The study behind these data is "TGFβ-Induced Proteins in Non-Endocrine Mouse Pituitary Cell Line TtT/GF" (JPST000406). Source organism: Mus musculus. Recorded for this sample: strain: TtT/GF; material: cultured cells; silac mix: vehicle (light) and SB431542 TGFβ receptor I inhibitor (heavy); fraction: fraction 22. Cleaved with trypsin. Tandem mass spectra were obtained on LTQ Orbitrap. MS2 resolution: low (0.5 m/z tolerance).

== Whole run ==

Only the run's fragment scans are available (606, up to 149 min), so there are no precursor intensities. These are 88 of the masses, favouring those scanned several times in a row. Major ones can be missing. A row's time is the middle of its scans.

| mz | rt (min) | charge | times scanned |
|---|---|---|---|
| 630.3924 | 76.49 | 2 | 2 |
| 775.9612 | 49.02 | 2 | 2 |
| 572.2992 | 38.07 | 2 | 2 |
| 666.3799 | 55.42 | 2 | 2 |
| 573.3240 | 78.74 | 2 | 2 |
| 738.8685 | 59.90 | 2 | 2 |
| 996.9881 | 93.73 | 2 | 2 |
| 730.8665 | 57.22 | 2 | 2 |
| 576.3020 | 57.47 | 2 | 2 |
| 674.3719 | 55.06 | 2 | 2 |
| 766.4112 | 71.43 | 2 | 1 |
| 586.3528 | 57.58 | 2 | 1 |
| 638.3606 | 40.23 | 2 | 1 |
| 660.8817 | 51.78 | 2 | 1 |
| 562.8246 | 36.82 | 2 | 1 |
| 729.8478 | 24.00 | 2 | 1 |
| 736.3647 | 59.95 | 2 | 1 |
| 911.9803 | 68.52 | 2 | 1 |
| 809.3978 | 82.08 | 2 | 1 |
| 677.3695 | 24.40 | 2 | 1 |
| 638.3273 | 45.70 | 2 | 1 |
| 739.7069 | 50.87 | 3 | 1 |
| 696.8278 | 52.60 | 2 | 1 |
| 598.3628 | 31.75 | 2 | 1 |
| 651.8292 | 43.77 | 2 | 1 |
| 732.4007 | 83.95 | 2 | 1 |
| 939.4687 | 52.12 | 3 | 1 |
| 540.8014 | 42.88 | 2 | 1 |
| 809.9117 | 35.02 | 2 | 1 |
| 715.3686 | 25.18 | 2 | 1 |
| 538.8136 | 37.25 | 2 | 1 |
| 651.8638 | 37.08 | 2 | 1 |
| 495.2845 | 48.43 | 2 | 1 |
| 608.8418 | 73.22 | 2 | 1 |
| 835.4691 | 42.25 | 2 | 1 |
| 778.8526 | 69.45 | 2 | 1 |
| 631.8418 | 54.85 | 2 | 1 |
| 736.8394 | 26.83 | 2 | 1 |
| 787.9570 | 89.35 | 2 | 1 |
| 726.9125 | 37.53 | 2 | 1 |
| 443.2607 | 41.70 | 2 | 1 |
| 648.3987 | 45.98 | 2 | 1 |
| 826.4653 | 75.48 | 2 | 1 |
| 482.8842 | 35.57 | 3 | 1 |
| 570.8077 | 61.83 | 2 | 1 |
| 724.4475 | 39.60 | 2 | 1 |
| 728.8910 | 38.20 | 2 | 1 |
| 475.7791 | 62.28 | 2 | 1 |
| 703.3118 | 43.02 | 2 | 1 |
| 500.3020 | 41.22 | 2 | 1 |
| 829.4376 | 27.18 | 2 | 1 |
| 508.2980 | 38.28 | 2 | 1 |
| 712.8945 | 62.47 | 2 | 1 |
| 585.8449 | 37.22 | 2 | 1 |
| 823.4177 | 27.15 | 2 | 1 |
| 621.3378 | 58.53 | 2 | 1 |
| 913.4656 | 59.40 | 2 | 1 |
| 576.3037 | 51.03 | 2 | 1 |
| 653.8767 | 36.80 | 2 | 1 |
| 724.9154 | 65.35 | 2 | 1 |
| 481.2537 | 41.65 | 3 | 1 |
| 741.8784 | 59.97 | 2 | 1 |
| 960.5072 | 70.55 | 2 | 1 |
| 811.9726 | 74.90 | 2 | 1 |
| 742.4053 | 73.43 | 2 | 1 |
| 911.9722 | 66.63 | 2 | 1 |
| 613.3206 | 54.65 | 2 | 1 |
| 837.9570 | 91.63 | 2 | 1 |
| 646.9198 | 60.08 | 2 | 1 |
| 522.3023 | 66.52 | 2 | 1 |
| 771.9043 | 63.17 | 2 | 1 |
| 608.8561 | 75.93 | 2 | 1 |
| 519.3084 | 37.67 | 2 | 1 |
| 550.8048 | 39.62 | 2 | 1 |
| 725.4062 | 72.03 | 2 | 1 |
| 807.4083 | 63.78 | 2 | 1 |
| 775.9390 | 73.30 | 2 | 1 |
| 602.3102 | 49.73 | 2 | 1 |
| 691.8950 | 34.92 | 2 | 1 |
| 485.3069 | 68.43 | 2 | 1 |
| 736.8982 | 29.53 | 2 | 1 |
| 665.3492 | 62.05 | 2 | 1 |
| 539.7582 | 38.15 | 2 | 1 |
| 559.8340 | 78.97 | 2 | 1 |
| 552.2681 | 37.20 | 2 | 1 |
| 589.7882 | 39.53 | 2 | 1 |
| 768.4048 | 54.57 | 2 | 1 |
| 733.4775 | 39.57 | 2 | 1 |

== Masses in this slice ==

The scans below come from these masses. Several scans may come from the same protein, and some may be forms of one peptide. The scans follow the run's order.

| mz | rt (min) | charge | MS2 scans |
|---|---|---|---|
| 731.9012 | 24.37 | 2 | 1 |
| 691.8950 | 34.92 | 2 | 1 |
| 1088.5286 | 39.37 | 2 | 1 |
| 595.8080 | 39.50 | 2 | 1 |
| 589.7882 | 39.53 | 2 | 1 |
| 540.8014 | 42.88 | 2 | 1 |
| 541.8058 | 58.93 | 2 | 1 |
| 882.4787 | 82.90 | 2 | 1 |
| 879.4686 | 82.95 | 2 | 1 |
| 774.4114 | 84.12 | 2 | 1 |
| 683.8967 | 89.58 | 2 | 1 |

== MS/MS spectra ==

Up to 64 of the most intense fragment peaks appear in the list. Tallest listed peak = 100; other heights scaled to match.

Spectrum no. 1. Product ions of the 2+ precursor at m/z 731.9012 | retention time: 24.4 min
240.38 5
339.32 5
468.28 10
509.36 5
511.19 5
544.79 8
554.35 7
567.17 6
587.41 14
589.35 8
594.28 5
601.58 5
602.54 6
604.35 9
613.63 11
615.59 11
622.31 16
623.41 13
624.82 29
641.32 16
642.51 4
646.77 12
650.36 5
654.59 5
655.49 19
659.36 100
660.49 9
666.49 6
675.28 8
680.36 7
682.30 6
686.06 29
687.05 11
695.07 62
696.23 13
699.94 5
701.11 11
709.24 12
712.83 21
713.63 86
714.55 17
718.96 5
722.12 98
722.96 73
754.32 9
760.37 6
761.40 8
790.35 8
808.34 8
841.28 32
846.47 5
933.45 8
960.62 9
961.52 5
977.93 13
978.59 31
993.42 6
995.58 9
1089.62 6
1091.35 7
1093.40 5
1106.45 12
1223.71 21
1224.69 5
Putative IDs:
1) ITAAQHSVTGSAVSK(+6.02) [99%]
From: Phosphatidylinositol-binding clathrin assembly protein (Picalm, Q7M6Y3)
Ion assignments: y2 (240.38), b5-17 (468.28), y11-18^2+ (544.79), y6 (554.35), y12^2+ (589.35), a6 (594.28), b6-18 (604.35), b6 (622.31), y13^2+ (624.82), y7 (655.49), y14^2+ (675.28), b7 (709.24), y8 (754.32), b8-18 (790.35), b8 (808.34), y9 (841.28), y10 (978.59), y11-17 (1089.62), y11 or b12-18 (1106.45), b13 (1223.71), b13 iso1 (1224.69)

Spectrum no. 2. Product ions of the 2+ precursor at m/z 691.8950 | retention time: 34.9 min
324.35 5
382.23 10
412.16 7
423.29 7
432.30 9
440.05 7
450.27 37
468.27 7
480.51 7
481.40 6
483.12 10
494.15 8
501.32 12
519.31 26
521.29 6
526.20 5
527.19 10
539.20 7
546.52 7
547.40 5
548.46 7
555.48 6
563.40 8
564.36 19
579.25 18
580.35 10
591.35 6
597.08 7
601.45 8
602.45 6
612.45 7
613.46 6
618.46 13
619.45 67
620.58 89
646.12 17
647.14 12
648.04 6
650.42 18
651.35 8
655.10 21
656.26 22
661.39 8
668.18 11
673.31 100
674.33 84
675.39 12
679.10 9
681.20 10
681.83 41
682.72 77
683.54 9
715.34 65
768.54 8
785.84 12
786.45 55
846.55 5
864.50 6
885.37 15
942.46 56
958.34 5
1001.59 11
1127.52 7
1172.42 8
Putative IDs:
1) AALGQGVAPVHTQK(+6.02) [99%]
From: Treacle protein (Tcof1, O08784)
Ion assignments: y3 (382.23), b5-18 (423.29), y4-18 or b11^2+ (501.32), y4 (519.31), y11^2+ (564.36), b7-18 (579.25), y5 (618.46), y12^2+ (620.58), b8-18 (650.42), y13^2+ (656.26), b8 (668.18), p-18^2+ (682.72), y6 (715.34), y7-18 (768.54), y7 (786.45), b10-18 (846.55), b10 (864.50), y8 (885.37), y9 (942.46), b11 (1001.59), y11 (1127.52)

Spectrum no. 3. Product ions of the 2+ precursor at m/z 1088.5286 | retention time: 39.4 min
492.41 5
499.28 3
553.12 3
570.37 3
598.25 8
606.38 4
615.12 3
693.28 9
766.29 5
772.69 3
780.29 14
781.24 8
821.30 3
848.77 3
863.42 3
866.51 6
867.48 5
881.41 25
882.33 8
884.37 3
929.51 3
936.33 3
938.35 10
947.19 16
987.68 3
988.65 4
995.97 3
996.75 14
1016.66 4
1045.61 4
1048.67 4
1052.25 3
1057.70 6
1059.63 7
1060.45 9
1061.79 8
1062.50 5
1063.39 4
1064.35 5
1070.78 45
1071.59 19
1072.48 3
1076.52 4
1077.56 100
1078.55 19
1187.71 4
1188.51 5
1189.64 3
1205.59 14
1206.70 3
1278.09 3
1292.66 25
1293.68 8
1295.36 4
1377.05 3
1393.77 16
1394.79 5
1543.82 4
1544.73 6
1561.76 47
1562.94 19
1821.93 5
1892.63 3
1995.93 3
Putative IDs:
1) LAVC(+57.02)GNPATSQPVTSSNHSSR(+6.02) [99%]
From: E3 ubiquitin-protein ligase NEDD4 (Nedd4, P46935)
Ion assignments: b6-17 (598.25), y5 (606.38), y6 (693.28), b8-17 (766.29), y7 (780.29), y7 iso1 (781.24), y8-18 (863.42), b9-18 (866.51), y8 (881.41), y8 iso1 (882.33), b9 (884.37), y18^2+ (947.19), y19^2+ (996.75), y10-18 (1059.63), y10-17 (1060.45), y10 (1077.56), y10 iso1 (1078.55), y11-18 (1187.71), y11-17 (1188.51), y11-17 iso1 (1189.64), y11 (1205.59), y11 iso1 (1206.70), y12 (1292.66), y12 iso1 (1293.68), y13 (1393.77), y13 iso1 (1394.79), y15-18 (1543.82), y15-17 (1544.73), y15 (1561.76), y15 iso1 (1562.94), b18 (1821.93), b20 (1995.93)

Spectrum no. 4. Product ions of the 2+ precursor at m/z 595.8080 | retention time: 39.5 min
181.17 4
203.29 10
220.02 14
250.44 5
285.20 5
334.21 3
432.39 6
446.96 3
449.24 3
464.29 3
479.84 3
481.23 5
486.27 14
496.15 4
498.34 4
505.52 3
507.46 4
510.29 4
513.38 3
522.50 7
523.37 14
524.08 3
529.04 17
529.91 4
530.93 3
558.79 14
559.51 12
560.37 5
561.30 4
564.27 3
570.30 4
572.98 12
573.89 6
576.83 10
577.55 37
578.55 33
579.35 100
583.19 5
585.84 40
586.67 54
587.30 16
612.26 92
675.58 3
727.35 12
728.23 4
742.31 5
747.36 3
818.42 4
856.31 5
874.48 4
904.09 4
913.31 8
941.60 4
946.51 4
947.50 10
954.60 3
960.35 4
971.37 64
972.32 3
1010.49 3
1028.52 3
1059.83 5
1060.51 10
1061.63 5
Putative IDs:
1) GR(+6.02)PFDYNGPR(+6.02) [99%]
From: Protein disulfide-isomerase A4 (Pdia4, P08003)
Ion assignments: y1 (181.17), b2-17 (203.29), b2 (220.02), y4 (449.24), b4 (464.29), y8^2+ (486.27), b5 (579.35), p-18^2+ (586.67), y5 (612.26), y6 (727.35), y6 iso1 (728.23), b6 (742.31), y7 (874.48), b8 (913.31), y8 (971.37), y8 iso1 (972.32), b9 (1010.49)

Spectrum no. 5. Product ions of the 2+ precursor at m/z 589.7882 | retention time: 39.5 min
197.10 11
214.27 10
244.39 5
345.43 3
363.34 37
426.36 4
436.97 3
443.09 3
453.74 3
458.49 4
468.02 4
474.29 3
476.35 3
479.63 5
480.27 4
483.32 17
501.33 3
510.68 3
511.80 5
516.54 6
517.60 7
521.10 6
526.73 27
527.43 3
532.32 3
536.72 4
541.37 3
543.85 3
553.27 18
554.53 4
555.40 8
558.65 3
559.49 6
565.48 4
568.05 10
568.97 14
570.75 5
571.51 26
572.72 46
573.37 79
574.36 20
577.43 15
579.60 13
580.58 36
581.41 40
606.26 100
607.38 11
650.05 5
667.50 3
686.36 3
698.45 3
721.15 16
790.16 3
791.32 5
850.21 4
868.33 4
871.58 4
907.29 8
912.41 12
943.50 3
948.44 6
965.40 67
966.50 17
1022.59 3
Putative IDs:
1) GRPFDYNGPR [99%]
From: Protein disulfide-isomerase A4 (Pdia4, P08003)
Ion assignments: b2-17 (197.10), b2 (214.27), y4 (443.09), y8^2+ (483.32), b5 (573.37), b5 iso1 (574.36), p-18^2+ (580.58), y5 (606.26), y5 iso1 (607.38), y6 (721.15), y7 (868.33), b8 (907.29), y8-17 (948.44), y8 (965.40), y8 iso1 (966.50)

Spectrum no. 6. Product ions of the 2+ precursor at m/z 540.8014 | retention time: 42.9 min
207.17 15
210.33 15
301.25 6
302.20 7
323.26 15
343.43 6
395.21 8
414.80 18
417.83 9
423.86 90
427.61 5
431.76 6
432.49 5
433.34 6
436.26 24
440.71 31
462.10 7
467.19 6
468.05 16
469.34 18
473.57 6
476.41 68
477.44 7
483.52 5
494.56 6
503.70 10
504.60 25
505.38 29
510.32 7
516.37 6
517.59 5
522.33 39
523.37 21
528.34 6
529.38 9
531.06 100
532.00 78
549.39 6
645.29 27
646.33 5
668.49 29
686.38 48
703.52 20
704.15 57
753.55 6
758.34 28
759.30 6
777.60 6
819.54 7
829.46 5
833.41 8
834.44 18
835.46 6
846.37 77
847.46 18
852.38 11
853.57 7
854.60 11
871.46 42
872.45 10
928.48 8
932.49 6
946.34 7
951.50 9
Putative IDs:
1) AYC(+57.02)HILLGK(+6.02) [99%]
From: Protein SGT1 homolog (Sugt1, Q9CX34)
Ion assignments: a2 (207.17), y3 (323.26), b3 (395.21), y7^2+ (423.86), y4 (436.26), y8^2+ (505.38), y5 (549.39), b5 (645.29), b5 iso1 (646.33), y6 (686.38), b6 (758.34), b6 iso1 (759.30), y7-17 (829.46), y7 (846.37), y7 iso1 (847.46), b7 (871.46), b7 iso1 (872.45), b8 (928.48)

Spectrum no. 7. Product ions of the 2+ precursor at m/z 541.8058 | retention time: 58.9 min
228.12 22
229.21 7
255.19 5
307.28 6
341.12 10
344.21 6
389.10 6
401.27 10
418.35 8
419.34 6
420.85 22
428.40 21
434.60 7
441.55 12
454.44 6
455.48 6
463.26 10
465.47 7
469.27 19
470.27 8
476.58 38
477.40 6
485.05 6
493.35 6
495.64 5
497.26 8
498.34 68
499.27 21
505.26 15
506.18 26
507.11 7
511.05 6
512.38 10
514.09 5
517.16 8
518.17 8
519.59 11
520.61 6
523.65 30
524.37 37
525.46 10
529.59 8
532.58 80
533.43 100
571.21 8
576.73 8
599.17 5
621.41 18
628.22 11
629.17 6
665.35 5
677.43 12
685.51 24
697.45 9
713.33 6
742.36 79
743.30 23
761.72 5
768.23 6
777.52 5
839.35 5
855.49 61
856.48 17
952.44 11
Putative IDs:
1) LNIGGGGLGYR(+6.02) [99%]
From: ATP-dependent RNA helicase DDX42 (Ddx42, Q810A7)
Ion assignments: b2 (228.12), b3 (341.12), y2 (344.21), y3 (401.27), y9^2+ (428.40), y4-17 (497.26), b6 (512.38), p-18^2+ (532.58), y5 (571.21), y6 (628.22), b8-17 (665.35), y7 (685.51), y8 (742.36), y8 iso1 (743.30), y9 (855.49), y9 iso1 (856.48), y10-17 (952.44)

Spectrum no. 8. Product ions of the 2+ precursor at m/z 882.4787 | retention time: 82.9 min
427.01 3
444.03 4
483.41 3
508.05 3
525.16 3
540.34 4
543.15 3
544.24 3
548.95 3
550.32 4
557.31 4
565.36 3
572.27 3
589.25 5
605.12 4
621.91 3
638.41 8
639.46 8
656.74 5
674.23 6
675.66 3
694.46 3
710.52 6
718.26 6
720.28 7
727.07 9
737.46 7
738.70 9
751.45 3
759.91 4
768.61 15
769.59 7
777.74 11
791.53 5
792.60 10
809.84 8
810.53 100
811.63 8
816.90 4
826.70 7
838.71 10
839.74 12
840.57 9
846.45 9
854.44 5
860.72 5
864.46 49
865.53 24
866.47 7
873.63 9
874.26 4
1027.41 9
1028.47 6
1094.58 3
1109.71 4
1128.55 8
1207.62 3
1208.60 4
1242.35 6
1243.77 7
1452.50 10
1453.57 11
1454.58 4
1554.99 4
Putative IDs:
1) IPTPLNTSGVQVIC(+57.02)MK(+6.02) [99%]
From: AP-2 complex subunit mu (Ap2m1, P84091)
Ion assignments: y3-17 (427.01), y3 (444.03), y4 (557.31), y11^2+ (621.91), y5-18 (638.41), b7-17 (720.28), y13^2+ (727.07), b7 (737.46), y14-18^2+ (768.61), y14^2+ (777.74), b9-17 (864.46), b9-17 iso1 (865.53), p-18^2+ (873.63), y9 (1027.41), y9 iso1 (1028.47), y10 (1128.55), b12 (1207.62), y13 (1452.50), y13 iso1 (1453.57)

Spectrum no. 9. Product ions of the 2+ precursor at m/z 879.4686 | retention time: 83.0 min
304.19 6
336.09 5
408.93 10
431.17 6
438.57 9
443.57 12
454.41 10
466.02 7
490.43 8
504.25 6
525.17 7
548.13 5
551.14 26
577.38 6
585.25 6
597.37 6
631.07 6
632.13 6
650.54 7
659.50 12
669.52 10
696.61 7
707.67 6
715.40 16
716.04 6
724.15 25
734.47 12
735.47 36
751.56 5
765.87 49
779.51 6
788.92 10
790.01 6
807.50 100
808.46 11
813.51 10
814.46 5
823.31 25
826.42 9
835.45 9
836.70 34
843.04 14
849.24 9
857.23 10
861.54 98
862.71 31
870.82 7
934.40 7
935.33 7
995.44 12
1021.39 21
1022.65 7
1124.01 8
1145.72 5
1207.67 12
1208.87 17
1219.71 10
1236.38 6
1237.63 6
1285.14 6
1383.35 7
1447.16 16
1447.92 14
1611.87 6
Relative to scan 8, the neutral mass is about 6.02 Da lighter. The peaks in common include that scan's b12. Moved by the same mass, divided by the ion's charge: that scan's y4 to 551.14, y9 to 1021.39, y13^2+ to 724.15.
Putative IDs:
1) IPTPLNTSGVQVIC(+57.02)MK [99%]
From: AP-2 complex subunit mu (Ap2m1, P84091)
Ion assignments: b4 (408.93), b5-18 (504.25), y4 (551.14), y5-18 (632.13), y13^2+ (724.15), b8-17 (807.50), b8-17 iso1 (808.46), y15^2+ (823.31), y8 (934.40), y9 (1021.39), b12 (1207.67), y11 (1236.38), b15 (1611.87)

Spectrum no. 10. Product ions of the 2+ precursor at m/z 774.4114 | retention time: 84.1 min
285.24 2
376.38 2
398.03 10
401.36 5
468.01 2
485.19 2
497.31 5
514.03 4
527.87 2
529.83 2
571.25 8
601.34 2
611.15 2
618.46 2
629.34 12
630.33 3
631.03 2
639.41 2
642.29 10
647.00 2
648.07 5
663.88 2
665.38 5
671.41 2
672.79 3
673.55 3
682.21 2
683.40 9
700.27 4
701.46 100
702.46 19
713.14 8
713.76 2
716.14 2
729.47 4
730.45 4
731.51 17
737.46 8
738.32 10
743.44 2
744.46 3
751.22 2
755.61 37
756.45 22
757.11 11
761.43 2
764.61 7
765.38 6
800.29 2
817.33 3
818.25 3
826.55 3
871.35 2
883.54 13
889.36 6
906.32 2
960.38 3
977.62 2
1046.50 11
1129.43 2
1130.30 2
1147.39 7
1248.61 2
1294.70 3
Putative IDs:
1) ANNTTYGLAAGLFTK(+6.02) [99%]
From: Aldehyde dehydrogenase 1A1 (Aldh1a1, P24549)
Ion assignments: y4-17 (497.31), y5 (571.25), y6 (642.29), b6-17 (648.07), b6 (665.38), b8-18 (817.33), b8-17 (818.25), y8 (826.55), y9 (883.54), b9-17 (889.36), b9 (906.32), b10-17 (960.38), y10 (1046.50), b12 (1147.39), b13 (1294.70)

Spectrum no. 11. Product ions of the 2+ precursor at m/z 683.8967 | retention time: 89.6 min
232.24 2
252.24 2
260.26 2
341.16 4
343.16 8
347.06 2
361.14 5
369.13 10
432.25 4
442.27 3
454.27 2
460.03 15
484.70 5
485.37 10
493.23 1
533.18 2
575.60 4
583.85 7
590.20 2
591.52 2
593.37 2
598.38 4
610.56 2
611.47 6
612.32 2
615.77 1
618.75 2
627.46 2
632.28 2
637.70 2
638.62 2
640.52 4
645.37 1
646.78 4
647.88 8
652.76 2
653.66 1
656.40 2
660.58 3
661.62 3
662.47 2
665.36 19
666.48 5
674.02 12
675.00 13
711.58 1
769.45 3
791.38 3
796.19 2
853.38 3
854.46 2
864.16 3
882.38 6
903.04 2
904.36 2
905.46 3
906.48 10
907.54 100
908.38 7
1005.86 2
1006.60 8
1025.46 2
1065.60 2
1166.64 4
Putative IDs:
1) LSC(+57.02)VPVLIFANK(+6.02) [99%]
From: ADP-ribosylation factor-like protein 3 (Arl3, Q9WUL7)
Ion assignments: b3-18 (343.16), b3 (361.14), a4 (432.25), b4-18 (442.27), y8^2+ (454.27), b4 (460.03), y4 (485.37), y10^2+ (583.85), y5 (598.38), b6 (656.40), p-18^2+ (675.00), b7 (769.45), b8 (882.38), y8 (907.54), y8 iso1 (908.38), y9 (1006.60), y10 (1166.64)

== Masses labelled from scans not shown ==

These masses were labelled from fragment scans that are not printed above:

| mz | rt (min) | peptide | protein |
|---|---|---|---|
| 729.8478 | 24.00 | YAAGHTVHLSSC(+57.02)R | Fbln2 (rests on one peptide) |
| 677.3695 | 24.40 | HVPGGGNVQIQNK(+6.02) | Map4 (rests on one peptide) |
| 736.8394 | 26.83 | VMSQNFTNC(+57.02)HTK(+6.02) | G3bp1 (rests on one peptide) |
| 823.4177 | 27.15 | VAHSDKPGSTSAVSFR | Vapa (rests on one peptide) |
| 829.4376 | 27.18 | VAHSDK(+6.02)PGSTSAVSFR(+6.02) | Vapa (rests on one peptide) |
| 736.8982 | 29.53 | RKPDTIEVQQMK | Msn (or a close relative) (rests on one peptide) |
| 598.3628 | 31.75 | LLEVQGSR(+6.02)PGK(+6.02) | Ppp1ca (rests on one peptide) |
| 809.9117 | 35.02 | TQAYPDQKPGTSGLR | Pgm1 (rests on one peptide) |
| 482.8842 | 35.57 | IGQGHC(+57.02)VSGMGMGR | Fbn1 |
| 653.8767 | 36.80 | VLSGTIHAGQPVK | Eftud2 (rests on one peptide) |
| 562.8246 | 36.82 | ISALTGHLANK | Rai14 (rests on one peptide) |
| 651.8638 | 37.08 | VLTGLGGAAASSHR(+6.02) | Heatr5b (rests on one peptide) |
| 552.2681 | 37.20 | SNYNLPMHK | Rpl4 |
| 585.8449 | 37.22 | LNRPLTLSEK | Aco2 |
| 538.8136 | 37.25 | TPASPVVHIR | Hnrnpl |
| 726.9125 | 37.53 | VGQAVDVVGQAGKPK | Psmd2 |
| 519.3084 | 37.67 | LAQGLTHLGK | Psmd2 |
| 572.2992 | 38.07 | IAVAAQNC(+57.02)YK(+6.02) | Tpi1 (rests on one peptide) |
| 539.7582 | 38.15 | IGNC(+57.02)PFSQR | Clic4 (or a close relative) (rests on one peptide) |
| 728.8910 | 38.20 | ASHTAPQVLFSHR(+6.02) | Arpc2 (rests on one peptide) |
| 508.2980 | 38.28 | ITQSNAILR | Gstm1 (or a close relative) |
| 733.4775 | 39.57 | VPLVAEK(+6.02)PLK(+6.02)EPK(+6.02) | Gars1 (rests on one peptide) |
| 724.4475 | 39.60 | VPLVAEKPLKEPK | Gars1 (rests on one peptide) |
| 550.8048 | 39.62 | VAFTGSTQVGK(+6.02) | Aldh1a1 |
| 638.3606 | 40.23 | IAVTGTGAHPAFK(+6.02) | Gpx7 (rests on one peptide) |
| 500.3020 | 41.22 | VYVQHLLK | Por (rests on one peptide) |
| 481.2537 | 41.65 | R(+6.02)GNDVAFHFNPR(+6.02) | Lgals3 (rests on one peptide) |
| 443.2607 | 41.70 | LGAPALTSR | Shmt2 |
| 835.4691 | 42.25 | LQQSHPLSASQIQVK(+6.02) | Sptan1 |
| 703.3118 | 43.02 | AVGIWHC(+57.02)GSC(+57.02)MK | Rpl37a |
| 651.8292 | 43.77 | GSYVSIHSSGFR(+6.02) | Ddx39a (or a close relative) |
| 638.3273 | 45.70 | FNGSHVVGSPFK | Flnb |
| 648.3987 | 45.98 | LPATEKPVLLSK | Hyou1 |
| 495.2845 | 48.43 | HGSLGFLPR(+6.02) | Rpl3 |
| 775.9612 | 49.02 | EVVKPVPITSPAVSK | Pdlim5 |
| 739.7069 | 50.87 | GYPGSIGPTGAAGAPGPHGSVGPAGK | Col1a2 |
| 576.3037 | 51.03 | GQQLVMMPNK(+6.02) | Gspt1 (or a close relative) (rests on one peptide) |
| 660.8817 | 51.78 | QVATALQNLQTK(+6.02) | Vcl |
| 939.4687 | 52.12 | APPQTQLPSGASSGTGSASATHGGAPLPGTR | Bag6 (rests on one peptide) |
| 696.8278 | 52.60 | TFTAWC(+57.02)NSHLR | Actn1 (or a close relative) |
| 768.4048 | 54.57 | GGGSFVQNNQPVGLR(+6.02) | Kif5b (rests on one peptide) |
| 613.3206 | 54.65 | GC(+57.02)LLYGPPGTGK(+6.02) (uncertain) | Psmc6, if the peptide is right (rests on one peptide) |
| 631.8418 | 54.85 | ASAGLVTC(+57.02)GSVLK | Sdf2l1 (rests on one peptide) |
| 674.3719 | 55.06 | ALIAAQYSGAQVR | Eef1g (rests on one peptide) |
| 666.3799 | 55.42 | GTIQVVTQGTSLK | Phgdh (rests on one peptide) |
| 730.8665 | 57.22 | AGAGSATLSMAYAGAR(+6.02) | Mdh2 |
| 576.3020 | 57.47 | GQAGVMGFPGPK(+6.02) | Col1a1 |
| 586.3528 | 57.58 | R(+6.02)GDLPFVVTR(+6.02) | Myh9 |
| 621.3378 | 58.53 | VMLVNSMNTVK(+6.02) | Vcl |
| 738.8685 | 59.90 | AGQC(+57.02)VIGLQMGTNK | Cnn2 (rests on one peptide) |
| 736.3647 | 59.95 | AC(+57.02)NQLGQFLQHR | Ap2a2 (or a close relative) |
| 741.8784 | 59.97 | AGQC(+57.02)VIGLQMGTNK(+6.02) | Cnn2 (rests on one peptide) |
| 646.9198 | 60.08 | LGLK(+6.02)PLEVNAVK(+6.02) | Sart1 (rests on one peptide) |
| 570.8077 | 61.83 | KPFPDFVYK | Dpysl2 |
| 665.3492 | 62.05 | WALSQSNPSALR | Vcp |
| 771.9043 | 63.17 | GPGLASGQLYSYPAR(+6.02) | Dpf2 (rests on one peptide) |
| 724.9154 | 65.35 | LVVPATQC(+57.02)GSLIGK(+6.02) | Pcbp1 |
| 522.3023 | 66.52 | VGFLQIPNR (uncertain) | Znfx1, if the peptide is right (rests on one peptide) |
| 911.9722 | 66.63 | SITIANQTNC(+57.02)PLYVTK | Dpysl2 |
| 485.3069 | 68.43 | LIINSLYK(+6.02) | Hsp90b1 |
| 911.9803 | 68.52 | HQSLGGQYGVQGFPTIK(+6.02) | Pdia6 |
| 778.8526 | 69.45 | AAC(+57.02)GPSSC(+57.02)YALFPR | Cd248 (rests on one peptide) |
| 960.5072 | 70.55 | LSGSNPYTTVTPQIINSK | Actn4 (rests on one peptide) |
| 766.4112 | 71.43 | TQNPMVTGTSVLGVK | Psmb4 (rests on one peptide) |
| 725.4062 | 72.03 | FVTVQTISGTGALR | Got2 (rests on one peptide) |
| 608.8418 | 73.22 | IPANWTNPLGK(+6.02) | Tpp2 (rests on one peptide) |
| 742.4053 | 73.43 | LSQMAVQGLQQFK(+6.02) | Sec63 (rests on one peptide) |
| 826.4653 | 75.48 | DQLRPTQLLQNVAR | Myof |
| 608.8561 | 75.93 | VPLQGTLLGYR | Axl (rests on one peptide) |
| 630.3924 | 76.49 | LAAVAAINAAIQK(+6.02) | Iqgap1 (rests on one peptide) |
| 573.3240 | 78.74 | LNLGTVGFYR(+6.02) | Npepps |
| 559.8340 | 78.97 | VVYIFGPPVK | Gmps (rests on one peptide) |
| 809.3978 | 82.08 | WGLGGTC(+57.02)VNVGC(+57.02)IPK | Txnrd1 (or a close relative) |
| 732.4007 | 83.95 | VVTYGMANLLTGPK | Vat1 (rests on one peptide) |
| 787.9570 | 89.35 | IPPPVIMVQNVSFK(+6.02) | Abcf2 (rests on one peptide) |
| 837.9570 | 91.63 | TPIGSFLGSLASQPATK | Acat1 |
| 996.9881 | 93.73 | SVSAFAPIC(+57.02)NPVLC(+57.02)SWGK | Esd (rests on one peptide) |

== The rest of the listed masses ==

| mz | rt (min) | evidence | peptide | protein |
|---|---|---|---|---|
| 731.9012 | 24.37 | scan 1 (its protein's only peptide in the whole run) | ITAAQHSVTGSAVSK(+6.02) | Picalm (rests on one peptide) |
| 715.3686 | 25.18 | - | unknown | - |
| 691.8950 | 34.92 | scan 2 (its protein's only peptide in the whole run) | AALGQGVAPVHTQK(+6.02) | Tcof1 (rests on one peptide) |
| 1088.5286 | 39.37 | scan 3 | LAVC(+57.02)GNPATSQPVTSSNHSSR(+6.02) | Nedd4 |
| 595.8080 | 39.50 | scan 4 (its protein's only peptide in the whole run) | GR(+6.02)PFDYNGPR(+6.02) | Pdia4 (rests on one peptide) |
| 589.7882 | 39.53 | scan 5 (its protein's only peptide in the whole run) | GRPFDYNGPR | Pdia4 (rests on one peptide) |
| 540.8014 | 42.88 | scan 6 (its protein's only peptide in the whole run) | AYC(+57.02)HILLGK(+6.02) | Sugt1 (rests on one peptide) |
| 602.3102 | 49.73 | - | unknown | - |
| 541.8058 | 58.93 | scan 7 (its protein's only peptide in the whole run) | LNIGGGGLGYR(+6.02) | Ddx42 (rests on one peptide) |
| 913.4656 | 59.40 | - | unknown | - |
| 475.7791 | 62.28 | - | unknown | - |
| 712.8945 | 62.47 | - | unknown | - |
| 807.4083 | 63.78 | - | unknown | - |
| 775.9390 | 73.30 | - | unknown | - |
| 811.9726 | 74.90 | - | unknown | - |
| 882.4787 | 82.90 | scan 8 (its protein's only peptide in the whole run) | IPTPLNTSGVQVIC(+57.02)MK(+6.02) | Ap2m1 (rests on one peptide) |
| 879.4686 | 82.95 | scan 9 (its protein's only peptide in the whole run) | IPTPLNTSGVQVIC(+57.02)MK | Ap2m1 (rests on one peptide) |
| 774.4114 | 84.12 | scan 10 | ANNTTYGLAAGLFTK(+6.02) | Aldh1a1 |
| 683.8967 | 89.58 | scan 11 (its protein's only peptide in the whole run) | LSC(+57.02)VPVLIFANK(+6.02) | Arl3 (rests on one peptide) |